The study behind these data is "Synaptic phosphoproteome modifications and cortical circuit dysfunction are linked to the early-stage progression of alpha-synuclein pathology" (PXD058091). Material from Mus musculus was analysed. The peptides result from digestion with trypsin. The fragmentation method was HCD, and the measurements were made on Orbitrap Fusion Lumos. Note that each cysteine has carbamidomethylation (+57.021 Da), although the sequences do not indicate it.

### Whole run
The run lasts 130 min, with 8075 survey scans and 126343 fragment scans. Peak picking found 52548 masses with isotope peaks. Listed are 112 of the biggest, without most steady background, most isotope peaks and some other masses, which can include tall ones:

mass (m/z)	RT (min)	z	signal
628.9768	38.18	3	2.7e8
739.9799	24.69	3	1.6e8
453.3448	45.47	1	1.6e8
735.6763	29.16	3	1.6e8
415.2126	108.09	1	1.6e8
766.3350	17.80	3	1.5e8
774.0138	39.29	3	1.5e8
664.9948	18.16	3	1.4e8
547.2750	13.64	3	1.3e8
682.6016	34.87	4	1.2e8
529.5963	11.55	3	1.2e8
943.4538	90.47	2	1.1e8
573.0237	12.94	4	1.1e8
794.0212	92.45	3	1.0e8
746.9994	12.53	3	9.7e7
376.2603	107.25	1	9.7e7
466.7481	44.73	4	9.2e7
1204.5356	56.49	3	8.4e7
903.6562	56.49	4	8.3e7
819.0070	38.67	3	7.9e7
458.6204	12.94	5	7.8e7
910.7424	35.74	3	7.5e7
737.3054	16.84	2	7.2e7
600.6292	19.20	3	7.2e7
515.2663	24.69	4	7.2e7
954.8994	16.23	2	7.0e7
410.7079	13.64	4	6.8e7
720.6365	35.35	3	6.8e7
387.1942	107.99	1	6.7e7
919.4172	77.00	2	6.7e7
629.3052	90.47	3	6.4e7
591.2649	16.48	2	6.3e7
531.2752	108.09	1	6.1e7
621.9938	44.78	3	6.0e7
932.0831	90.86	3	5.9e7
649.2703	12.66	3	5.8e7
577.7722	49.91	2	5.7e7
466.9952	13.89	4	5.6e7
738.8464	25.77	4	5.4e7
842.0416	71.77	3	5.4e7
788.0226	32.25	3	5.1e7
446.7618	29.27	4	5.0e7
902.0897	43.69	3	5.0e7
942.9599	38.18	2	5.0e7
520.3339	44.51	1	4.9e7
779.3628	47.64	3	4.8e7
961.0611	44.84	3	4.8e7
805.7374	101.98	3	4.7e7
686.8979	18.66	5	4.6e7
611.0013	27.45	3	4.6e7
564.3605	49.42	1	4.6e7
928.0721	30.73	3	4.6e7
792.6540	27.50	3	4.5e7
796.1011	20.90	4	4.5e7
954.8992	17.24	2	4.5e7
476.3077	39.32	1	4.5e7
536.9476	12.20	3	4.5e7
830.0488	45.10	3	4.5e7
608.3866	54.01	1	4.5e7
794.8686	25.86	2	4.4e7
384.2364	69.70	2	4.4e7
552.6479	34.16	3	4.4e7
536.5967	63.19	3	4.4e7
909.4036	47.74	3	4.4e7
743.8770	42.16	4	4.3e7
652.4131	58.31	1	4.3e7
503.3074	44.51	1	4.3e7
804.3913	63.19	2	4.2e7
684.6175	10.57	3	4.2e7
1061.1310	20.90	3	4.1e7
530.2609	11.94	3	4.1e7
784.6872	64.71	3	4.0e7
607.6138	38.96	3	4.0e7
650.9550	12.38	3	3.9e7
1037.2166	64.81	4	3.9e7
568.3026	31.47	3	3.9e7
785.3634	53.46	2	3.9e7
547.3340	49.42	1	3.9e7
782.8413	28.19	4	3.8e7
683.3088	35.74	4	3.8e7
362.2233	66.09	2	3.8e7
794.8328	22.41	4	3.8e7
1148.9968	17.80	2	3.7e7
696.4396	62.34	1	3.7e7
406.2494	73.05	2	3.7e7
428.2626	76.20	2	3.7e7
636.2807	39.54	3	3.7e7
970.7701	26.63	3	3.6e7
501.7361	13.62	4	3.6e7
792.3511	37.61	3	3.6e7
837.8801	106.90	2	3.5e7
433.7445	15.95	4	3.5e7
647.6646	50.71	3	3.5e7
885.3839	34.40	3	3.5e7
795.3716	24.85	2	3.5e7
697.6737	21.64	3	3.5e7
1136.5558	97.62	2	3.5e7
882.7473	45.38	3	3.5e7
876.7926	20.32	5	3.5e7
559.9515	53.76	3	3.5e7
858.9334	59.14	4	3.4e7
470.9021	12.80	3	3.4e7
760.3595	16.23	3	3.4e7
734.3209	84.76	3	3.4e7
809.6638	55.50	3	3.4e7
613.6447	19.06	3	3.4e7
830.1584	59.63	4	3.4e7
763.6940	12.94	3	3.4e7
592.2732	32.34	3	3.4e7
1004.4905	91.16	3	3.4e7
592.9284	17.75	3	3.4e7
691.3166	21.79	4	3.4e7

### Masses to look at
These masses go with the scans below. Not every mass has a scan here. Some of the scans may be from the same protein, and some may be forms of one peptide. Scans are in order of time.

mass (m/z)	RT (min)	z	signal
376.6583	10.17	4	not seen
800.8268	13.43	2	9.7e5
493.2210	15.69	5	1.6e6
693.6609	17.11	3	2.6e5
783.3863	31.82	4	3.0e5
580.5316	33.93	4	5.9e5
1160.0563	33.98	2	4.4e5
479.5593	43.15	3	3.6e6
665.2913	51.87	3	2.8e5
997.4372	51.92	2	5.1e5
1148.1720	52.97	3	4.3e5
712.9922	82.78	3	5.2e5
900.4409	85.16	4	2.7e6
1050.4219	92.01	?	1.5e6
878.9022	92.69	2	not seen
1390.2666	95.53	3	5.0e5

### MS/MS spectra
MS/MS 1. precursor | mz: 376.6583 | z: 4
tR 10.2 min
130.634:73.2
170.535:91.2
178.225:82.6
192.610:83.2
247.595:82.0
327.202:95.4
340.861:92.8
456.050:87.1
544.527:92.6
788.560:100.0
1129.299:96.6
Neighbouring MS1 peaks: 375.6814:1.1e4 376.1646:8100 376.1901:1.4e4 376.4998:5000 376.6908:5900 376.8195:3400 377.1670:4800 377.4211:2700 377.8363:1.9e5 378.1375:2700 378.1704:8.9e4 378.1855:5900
Interpretation: no peptide assigned

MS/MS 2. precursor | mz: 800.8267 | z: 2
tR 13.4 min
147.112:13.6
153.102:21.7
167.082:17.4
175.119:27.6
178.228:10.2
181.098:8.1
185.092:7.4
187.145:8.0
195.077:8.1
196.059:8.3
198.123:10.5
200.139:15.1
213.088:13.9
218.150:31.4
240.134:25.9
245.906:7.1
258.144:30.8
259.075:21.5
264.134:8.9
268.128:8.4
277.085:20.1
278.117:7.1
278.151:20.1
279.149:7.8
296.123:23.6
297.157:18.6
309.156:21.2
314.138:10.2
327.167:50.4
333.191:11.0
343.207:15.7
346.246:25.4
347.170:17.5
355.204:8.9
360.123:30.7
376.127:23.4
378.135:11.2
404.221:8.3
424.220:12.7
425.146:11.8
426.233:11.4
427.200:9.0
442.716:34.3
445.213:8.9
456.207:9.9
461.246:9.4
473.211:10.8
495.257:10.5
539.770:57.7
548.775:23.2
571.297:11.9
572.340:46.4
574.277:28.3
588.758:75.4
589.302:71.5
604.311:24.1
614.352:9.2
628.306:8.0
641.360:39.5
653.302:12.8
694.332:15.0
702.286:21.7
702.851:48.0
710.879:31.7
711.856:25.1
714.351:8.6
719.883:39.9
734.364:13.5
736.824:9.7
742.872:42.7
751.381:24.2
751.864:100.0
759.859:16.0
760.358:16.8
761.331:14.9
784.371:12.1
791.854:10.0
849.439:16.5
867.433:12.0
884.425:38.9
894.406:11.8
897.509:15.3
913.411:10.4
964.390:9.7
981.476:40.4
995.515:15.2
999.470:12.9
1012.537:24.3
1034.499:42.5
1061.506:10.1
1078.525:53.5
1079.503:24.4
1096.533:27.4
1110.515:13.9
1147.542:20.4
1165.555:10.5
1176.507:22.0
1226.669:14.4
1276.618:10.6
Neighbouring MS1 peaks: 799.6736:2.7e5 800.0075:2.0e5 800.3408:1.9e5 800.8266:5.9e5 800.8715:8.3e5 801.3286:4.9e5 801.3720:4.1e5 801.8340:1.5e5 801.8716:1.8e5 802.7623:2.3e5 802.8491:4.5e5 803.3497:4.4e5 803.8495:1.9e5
Interpretation: KES[Phospho]PPT[Phospho]PDQGAASR (prob. 0.99)
From: Serine/threonine-protein kinase PAK 5 (Pak5, Q8C015)
Fragment assignments: 175.119 -> y1, 333.191 -> y3, 404.221 -> y4, 461.246 -> y5, 589.302 -> y6, 1176.507 -> y11, 588.758 -> y11^2, 258.144 -> b2, 425.146 -> b3, 571.297 -> y6-18, 784.371 -> y8-17, 884.425 -> y9-98, 964.390 -> y9-18, 442.716 -> y9-98^2, 981.476 -> y10-98, 1078.525 -> y11-98, 539.770 -> y11-98^2, 240.134 -> b2-18, 327.167 -> b3-98, 424.220 -> b4-98, 702.286 -> b6-98, 376.127 -> internal PPT[Phospho]

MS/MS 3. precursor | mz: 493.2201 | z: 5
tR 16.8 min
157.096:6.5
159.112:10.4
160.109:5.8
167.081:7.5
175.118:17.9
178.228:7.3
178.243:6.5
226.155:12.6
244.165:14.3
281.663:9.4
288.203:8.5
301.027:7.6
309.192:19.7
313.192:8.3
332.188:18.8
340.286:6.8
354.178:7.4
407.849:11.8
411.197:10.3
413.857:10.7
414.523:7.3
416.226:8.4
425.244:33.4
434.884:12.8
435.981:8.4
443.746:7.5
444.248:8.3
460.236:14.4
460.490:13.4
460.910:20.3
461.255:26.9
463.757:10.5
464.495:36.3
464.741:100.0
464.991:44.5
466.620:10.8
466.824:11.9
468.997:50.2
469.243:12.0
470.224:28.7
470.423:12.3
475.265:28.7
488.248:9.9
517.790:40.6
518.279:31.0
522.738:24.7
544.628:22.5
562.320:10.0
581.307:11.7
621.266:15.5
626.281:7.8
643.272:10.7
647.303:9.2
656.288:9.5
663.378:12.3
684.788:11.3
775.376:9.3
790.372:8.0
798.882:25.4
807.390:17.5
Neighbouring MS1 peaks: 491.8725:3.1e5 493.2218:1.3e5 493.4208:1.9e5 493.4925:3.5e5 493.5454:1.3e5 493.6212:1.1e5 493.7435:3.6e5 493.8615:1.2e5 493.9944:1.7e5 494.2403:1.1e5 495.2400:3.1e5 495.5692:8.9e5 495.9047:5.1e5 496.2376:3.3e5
Interpretation: ERREEQTDTS[Phospho]DGESVTHHIR (prob. 0.45); alternatively ERREEQTDT[Phospho]SDGESVTHHIR (prob. 0.35); alternatively ERREEQTDTSDGES[Phospho]VTHHIR (prob. 0.05); alternatively ERREEQT[Phospho]DTSDGESVTHHIR (prob. 0.05)
The site of the modification is ambiguous.
From: Guanine nucleotide-binding protein-like 1 (Gnl1, P36916)
Fragment assignments (best match): 175.118 -> y1, 288.203 -> y2, 562.320 -> y4, 281.663 -> y4^2, 663.378 -> y5, 332.188 -> y5^2, 425.244 -> y7^2, 518.279 -> y9^2, 522.738 -> b8^2, 416.226 -> y7-18^2

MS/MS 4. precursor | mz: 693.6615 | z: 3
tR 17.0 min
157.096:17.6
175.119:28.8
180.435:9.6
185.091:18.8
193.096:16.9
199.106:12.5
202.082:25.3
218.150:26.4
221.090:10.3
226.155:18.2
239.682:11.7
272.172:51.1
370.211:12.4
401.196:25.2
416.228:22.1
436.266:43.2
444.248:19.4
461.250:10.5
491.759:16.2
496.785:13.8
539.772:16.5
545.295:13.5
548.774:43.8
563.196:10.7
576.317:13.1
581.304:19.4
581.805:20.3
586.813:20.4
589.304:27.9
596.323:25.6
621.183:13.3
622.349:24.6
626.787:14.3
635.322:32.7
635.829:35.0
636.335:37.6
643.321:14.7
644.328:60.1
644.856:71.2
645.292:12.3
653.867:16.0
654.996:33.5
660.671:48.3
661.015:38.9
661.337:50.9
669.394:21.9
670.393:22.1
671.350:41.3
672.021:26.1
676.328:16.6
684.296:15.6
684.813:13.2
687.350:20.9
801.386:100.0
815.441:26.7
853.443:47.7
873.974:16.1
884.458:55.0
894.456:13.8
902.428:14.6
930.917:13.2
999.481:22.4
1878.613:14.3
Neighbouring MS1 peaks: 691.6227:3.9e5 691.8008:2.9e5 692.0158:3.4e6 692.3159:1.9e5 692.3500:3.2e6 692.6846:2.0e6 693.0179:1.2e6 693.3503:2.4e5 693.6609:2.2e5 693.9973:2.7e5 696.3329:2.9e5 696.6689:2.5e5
Interpretation: SNSLRKES[Phospho]PPTPDQGAASR as its M+1 isotope (prob. 0.95)
From: Serine/threonine-protein kinase PAK 5 (Pak5, Q8C015)
Fragment assignments: 175.119 -> y1, 461.250 -> y5, 589.304 -> y6, 801.386 -> y8, 401.196 -> y8^2, 902.428 -> y9, 999.481 -> y10, 548.774 -> y11^2, 202.082 -> b2, 815.441 -> b7, 539.772 -> y11-18^2, 884.458 -> b8-98, 660.671 -> p-98^3

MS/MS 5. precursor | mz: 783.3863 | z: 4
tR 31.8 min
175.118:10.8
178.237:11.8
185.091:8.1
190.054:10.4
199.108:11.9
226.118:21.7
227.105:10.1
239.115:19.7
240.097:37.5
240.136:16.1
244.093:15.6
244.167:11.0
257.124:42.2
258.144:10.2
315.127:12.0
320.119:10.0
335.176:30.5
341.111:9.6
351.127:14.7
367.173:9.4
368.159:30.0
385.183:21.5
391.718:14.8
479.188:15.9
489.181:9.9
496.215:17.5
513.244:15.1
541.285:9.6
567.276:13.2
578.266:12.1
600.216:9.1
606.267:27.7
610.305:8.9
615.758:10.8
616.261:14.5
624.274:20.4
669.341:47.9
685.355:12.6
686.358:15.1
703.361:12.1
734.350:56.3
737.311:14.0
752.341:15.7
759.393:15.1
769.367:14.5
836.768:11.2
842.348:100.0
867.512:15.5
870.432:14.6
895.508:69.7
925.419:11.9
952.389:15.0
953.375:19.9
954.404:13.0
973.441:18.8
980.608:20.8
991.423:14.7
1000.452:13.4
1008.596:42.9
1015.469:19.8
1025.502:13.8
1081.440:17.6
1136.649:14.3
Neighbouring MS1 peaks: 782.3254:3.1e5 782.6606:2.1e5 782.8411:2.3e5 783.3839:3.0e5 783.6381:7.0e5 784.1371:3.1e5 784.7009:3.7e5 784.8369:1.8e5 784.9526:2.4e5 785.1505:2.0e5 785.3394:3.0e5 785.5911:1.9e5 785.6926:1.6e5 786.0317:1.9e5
Interpretation: RQQQQLLIQQQQQQQQQQPQQNHMS as its M+1 isotope (prob. 0.60); alternatively QQQQQQQQQQQQQQQHSAVLAVSPSQN (prob. 0.30)
More than one peptide fits the precursor and some of the fragments.
From: Protein lin-7 homolog A (Lin7a, Q8JZS0), if the peptide is right
Fragment assignments (best match): 616.261 -> y5, 541.285 -> b4, 669.341 -> b5, 335.176 -> b5^2, 391.718 -> b6^2, 895.508 -> b7, 1008.596 -> b8, 1136.649 -> b9, 952.389 -> y8-17, 867.512 -> a7, 385.183 -> internal QQQ, 513.244 -> internal QQQQ

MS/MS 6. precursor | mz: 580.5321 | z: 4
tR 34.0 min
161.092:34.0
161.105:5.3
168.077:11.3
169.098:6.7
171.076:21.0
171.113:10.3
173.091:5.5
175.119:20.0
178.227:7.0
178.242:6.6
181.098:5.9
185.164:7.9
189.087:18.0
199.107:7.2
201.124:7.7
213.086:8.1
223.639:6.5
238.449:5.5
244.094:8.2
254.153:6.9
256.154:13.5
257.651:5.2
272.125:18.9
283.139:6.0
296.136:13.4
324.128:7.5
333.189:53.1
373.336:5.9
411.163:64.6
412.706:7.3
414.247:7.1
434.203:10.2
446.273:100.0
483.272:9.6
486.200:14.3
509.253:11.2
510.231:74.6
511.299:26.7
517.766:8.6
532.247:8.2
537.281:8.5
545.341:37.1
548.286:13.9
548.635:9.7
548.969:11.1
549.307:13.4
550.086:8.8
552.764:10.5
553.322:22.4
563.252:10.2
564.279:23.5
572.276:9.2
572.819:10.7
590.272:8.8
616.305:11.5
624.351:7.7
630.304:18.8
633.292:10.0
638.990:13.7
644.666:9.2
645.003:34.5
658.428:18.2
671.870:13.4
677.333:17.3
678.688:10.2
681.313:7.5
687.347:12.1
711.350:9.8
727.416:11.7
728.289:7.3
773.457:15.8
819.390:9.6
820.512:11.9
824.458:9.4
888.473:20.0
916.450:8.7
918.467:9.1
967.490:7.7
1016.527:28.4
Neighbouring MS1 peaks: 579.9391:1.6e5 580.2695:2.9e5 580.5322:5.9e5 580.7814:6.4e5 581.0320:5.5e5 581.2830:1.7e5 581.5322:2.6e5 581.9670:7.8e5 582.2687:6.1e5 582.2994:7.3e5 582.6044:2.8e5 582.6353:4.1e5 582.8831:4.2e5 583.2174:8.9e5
Interpretation: TSTPTGHGAS[Phospho]PTKQDDLVISAR (prob. 0.75); alternatively TST[Phospho]PTGHGASPTKQDDLVISAR (prob. 0.15)
The site of the modification is ambiguous.
From: Diacylglycerol lipase-alpha (Dagla, Q6WQJ1)
Fragment assignments (best match): 175.119 -> y1, 333.189 -> y3, 446.273 -> y4, 223.639 -> y4^2, 545.341 -> y5, 658.428 -> y6, 773.457 -> y7, 888.473 -> y8, 1016.527 -> y9, 572.819 -> y10^2, 671.870 -> y12^2, 819.390 -> y15^2, 916.450 -> y17^2, 677.333 -> y19^3, 189.087 -> b2, 171.076 -> b2-18, 272.125 -> b3-18, 161.092 -> a2, 296.136 -> internal TGH

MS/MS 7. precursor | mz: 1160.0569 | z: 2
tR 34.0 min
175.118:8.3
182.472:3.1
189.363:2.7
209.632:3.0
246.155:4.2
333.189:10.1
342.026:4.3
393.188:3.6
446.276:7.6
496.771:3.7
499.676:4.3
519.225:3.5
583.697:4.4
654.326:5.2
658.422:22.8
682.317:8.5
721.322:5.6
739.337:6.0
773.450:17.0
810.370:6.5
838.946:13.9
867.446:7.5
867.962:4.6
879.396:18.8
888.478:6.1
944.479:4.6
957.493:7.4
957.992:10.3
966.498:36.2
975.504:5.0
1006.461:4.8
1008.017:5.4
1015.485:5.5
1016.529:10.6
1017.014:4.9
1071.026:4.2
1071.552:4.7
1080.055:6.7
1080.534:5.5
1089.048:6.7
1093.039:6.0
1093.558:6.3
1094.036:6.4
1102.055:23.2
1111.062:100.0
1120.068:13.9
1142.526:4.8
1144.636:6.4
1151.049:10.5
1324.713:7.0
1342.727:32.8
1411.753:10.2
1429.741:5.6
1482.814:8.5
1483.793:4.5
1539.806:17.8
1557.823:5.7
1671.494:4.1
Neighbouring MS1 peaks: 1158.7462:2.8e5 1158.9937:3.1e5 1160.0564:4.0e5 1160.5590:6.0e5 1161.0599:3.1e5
Interpretation: TSTPTGHGAS[Phospho]PTKQDDLVISAR (prob. 0.99)
From: Diacylglycerol lipase-alpha (Dagla, Q6WQJ1)
Fragment assignments: 175.118 -> y1, 246.155 -> y2, 333.189 -> y3, 446.276 -> y4, 658.422 -> y6, 773.450 -> y7, 888.478 -> y8, 1016.529 -> y9, 1144.636 -> y10, 1342.727 -> y12, 1015.485 -> y19^2, 682.317 -> b7, 739.337 -> b8, 810.370 -> b9, 1324.713 -> y12-18, 1411.753 -> y13-98, 1539.806 -> y15-98, 838.946 -> y16-98^2, 867.446 -> y17-98^2, 966.498 -> y19-98^2, 1017.014 -> y20-98^2, 721.322 -> b8-18, 879.396 -> b10-98, 1111.062 -> p-98^2, 1151.049 -> p-18^2, 393.188 -> internal PTGH

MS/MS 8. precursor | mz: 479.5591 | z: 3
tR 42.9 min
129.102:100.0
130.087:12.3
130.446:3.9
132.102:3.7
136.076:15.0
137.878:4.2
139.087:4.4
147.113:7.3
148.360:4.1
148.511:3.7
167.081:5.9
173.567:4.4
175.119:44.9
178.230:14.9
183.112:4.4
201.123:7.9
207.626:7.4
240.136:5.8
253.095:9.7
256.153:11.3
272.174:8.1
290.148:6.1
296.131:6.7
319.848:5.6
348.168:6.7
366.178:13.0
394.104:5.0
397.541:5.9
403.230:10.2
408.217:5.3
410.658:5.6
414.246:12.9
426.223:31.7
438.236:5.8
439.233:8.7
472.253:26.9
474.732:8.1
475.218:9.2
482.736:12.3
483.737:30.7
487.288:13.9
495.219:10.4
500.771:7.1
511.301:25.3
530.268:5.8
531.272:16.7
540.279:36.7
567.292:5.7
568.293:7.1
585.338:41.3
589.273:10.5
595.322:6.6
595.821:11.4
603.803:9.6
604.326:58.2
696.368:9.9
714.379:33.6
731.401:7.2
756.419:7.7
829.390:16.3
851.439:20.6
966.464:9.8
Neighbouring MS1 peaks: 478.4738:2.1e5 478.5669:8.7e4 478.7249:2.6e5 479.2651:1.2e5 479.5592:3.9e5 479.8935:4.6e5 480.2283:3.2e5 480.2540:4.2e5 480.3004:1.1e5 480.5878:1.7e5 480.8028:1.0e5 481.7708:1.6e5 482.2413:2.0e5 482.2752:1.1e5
Interpretation: IY[Phospho]LDHLNNPEK as its M+1 isotope (prob. 0.95)
From: WD repeat-containing protein 19 (Wdr19, Q3UGF1)
Fragment assignments: 147.113 -> y1, 714.379 -> y6, 851.439 -> y7, 426.223 -> y7^2, 966.464 -> y8, 483.737 -> y8^2, 540.279 -> y9^2, 475.218 -> b7^2, 129.102 -> y1-18, 130.087 -> y1-17, 696.368 -> y6-18, 474.732 -> y8-18^2, 531.272 -> y9-18^2, 366.178 -> internal LDH, 439.233 -> internal LNNP, 136.076 -> immonium Y

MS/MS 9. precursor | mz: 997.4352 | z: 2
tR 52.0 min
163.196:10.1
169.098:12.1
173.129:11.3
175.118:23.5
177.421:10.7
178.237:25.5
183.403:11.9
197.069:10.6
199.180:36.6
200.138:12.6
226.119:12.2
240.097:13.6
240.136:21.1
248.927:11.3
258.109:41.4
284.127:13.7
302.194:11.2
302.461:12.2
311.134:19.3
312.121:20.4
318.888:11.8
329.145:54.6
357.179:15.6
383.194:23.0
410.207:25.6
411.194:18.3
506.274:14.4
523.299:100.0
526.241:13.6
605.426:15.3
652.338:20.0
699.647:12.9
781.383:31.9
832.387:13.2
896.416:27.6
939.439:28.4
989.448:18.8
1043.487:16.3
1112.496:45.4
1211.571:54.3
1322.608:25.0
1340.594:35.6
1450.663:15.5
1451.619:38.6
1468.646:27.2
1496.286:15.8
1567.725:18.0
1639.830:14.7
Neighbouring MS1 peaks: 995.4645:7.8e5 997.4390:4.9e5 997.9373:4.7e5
Interpretation: QEAVQEVS[Phospho]FDEEPGPPR (prob. 0.99)
From: Microtubule-associated serine/threonine-protein kinase 3 (Mast3, Q3U214)
Fragment assignments: 175.118 -> y1, 523.299 -> y5, 652.338 -> y6, 781.383 -> y7, 896.416 -> y8, 1043.487 -> y9, 258.109 -> b2, 329.145 -> b3, 506.274 -> y5-17, 1112.496 -> y10-98, 1211.571 -> y11-98, 1340.594 -> y12-98, 1468.646 -> y13-98, 1567.725 -> y14-98, 240.097 -> b2-18, 311.134 -> b3-18, 312.121 -> b3-17, 410.207 -> b4-18, 411.194 -> b4-17, 284.127 -> internal EPG, 357.179 -> internal VQE

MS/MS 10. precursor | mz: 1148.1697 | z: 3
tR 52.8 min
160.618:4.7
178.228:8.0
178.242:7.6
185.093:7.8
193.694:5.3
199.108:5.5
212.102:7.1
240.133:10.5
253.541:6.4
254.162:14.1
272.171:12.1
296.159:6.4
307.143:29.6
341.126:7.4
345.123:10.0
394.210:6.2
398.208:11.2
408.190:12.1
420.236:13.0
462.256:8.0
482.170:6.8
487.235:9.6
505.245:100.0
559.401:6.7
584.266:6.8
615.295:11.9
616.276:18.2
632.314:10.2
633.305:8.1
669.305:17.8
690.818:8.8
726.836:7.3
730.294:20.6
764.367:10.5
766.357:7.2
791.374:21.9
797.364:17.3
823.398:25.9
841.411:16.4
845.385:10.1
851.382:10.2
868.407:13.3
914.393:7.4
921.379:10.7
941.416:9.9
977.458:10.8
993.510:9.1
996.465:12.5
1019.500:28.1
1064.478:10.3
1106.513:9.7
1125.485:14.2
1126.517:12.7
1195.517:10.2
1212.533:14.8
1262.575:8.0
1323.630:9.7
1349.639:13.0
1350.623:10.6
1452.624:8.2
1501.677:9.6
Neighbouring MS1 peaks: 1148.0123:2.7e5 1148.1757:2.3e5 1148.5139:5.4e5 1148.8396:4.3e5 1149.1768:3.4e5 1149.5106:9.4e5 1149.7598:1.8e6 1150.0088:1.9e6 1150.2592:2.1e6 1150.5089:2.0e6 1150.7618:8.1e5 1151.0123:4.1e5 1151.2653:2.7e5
Interpretation: CPSPNLQAQESPAAATTTTS[Phospho]PTSSWSAQPTCK (prob. 0.55); alternatively CPSPNLQAQESPAAATTT[Phospho]TSPTSSWSAQPTCK (prob. 0.10); alternatively CPSPNLQAQESPAAATTTT[Phospho]SPTSSWSAQPTCK (prob. 0.10); alternatively CPSPNLQAQESPAAATT[Phospho]TTSPTSSWSAQPTCK (prob. 0.05); alternatively none of these (prob. 0.20)
The site of the modification is ambiguous.
From: Phosphatidylinositol 4,5-bisphosphate 5-phosphatase A (Inpp5j, P59644), if the peptide is right
Fragment assignments (best match): 307.143 -> y2, 408.190 -> y3, 505.245 -> y4, 633.305 -> y5, 791.374 -> y7, 977.458 -> y8, 1064.478 -> y9, 1349.639 -> y12, 345.123 -> b3, 669.305 -> b6, 797.364 -> b7, 868.407 -> b8, 996.465 -> b9, 1125.485 -> b10, 1212.533 -> b11, 487.235 -> y4-18, 615.295 -> y5-18, 616.276 -> y5-17, 851.382 -> b8-17, 1195.517 -> b11-17, 185.093 -> internal PS, 199.108 -> internal PT, 212.102 -> internal PN, 240.133 -> internal PAA

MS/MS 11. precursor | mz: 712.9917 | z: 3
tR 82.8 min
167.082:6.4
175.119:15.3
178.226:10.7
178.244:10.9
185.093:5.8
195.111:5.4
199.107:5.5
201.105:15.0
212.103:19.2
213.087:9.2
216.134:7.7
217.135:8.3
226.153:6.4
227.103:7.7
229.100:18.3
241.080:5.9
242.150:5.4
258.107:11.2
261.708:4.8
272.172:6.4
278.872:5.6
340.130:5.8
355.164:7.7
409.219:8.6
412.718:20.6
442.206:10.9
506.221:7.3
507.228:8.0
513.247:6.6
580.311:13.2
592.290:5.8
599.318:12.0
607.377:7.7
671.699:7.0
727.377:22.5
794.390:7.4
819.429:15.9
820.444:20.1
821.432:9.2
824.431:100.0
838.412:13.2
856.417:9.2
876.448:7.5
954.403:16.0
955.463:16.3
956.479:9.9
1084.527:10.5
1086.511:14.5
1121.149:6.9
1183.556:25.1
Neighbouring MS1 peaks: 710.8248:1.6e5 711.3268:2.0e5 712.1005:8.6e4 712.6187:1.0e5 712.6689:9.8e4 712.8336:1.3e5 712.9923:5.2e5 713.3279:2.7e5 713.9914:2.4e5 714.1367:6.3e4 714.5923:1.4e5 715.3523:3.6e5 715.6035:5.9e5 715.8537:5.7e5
Interpretation: SKSGS[Phospho]GLQEPMMPFGASAFK (prob. 0.45); alternatively SKS[Phospho]GSGLQEPMMPFGASAFK (prob. 0.40); alternatively S[Phospho]KSGSGLQEPMMPFGASAFK (prob. 0.05)
The site of the modification is ambiguous.
From: Serine/threonine-protein kinase PAK 5 (Pak5, Q8C015)
Fragment assignments (best match): 580.311 -> y6, 727.377 -> y7, 824.431 -> y8, 412.718 -> y8^2, 955.463 -> y9, 1086.511 -> y10, 1183.556 -> y11, 592.290 -> y11^2, 216.134 -> b2, 954.403 -> b9, 199.107 -> b2-17, 599.318 -> b7-98, 856.417 -> b9-98, 1084.527 -> b11-98, 201.105 -> internal PM-28, 227.103 -> internal EP, 229.100 -> internal PM, 242.150 -> internal LQ, 258.107 -> internal QE, 355.164 -> internal QEP

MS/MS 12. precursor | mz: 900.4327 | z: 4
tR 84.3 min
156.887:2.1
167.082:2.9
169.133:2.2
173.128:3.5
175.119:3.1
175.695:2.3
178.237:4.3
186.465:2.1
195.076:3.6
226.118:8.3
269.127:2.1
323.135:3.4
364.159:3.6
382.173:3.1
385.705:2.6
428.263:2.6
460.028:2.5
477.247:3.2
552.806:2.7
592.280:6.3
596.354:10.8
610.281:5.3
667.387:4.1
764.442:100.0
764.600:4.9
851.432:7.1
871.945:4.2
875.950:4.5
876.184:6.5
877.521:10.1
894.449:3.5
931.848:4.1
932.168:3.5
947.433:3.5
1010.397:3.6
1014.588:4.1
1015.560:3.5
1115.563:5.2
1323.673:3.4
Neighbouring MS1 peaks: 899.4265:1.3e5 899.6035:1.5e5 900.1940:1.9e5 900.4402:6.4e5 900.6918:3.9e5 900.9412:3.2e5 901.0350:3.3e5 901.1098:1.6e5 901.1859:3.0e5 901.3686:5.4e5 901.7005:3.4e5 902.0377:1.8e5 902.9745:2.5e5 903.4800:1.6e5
Interpretation: SS[Phospho]PQLDPLRKS[Phospho]PTMEQAVQTASAHLPAPAPVGR as its M+1 isotope (prob. 0.25); alternatively S[Phospho]SPQLDPLRKS[Phospho]PTMEQAVQTASAHLPAPAPVGR as its M+1 isotope (prob. 0.15); alternatively SS[Phospho]PQLDPLRKSPTMEQAVQTAS[Phospho]AHLPAPAPVGR as its M+1 isotope (prob. 0.10); alternatively S[Phospho]SPQLDPLRKSPTMEQ[Deamidated]AVQTAS[Phospho]AHLPAPAPVGR (prob. 0.05); alternatively none of these (prob. 0.45)
From: Protein LSM14 homolog A (Lsm14a, Q8K2F8), if the peptide is right
Fragment assignments (best match): 175.119 -> y1, 428.263 -> y4, 596.354 -> y6, 667.387 -> y7, 764.442 -> y8, 877.521 -> y9, 1014.588 -> y10, 382.173 -> b4-98, 610.281 -> b6-98, 552.806 -> b10-98^2, 226.118 -> internal PQ

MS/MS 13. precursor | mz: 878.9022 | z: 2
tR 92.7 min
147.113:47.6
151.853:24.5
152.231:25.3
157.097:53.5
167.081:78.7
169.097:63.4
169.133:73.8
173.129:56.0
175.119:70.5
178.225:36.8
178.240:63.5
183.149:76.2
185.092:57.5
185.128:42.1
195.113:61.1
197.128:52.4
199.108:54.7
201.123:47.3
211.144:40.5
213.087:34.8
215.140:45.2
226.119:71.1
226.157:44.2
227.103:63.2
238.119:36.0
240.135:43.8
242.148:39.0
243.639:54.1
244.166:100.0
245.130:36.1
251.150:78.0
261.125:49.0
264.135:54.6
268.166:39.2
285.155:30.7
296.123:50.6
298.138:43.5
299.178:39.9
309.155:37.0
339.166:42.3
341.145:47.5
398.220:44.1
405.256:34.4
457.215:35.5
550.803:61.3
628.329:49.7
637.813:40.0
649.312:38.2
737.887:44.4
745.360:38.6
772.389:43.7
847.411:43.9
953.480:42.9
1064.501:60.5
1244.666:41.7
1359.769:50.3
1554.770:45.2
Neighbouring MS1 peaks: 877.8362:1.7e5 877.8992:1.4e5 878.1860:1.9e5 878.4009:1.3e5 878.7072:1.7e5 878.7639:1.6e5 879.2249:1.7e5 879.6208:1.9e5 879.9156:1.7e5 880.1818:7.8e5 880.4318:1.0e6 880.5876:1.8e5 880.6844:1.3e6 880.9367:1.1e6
Interpretation: unidentified

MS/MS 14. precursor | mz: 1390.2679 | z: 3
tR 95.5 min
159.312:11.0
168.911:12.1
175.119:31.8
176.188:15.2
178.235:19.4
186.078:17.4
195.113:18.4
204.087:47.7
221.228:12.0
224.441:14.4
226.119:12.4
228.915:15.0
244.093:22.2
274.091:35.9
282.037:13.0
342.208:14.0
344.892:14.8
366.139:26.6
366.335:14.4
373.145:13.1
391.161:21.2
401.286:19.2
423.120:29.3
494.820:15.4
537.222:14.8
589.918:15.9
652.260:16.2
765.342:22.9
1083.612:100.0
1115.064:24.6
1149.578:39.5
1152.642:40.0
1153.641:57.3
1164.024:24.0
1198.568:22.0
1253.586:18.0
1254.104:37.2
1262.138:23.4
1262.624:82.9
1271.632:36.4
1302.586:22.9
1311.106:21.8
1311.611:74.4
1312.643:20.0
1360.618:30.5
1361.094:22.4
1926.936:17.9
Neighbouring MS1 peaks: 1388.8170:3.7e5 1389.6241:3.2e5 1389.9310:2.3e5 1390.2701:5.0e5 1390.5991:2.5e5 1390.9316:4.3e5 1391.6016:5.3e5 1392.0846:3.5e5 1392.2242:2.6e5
Interpretation: SSSFQDLYCMMVPES[Phospho]PTSDYTEGPKS[Phospho]PSQQEILLR as its M+1 isotope (prob. 0.55); alternatively SSSFQDLYCMMVPESPTS[Phospho]DYTEGPKS[Phospho]PSQQEILLR as its M+1 isotope (prob. 0.10); alternatively SSSFQDLYCMMVPESPTSDYT[Phospho]EGPKS[Phospho]PSQQEILLR as its M+1 isotope (prob. 0.10); alternatively SSSFQDLYCMMVPESPTSDY[Phospho]TEGPKS[Phospho]PSQQEILLR as its M+1 isotope (prob. 0.05); alternatively none of these (prob. 0.20)
The site of the modification is ambiguous.
From: Diacylglycerol lipase-alpha (Dagla, Q6WQJ1), if the peptide is right
Fragment assignments (best match): 175.119 -> y1, 401.286 -> y3, 1083.612 -> y9, 537.222 -> b5, 652.260 -> b6, 765.342 -> b7, 1152.642 -> y10-98, 1311.106 -> y23-98^2, 244.093 -> b3-18, 391.161 -> b4-18, 423.120 -> internal CMM, 1153.641 -> y10-98 isotope, 1311.611 -> y23-98^2 isotope

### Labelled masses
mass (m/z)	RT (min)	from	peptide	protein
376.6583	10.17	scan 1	unassigned	-
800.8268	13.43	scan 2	KES[Phospho]PPT[Phospho]PDQGAASR	Pak5
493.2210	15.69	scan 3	ERREEQTDTS[Phospho]DGESVTHHIR (site uncertain)	Gnl1
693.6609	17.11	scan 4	SNSLRKES[Phospho]PPTPDQGAASR as its M+1 isotope	Pak5
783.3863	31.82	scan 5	RQQQQLLIQQQQQQQQQQPQQNHMS as its M+1 isotope (uncertain)	Lin7a, if the peptide is right
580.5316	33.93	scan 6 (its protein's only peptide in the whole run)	TSTPTGHGAS[Phospho]PTKQDDLVISAR (site uncertain)	Dagla (rests on one peptide)
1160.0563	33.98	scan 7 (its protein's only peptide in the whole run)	TSTPTGHGAS[Phospho]PTKQDDLVISAR	Dagla (rests on one peptide)
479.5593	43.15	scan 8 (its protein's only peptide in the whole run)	IY[Phospho]LDHLNNPEK as its M+1 isotope	Wdr19 (rests on one peptide)
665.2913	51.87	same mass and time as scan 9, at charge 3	QEAVQEVS[Phospho]FDEEPGPPR	Mast3
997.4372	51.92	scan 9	QEAVQEVS[Phospho]FDEEPGPPR	Mast3
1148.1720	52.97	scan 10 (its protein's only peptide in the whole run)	CPSPNLQAQESPAAATTTTS[Phospho]PTSSWSAQPTCK (uncertain)	Inpp5j, if the peptide is right (rests on one peptide)
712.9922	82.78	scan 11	SKSGS[Phospho]GLQEPMMPFGASAFK (site uncertain)	Pak5
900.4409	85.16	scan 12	SS[Phospho]PQLDPLRKS[Phospho]PTMEQAVQTASAHLPAPAPVGR as its M+1 isotope (only a guess)	Lsm14a, if the peptide is right
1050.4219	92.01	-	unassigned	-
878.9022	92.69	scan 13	unassigned	-
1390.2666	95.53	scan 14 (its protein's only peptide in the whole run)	SSSFQDLYCMMVPES[Phospho]PTSDYTEGPKS[Phospho]PSQQEILLR as its M+1 isotope (uncertain)	Dagla, if the peptide is right (rests on one peptide)

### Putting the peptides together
- Scans 2, 4 and 11: 3 peptides of Serine/threonine-protein kinase PAK 5 (Pak5, Q8C015). These scans cover residues 97-115 and 286-305 of its 719 residues.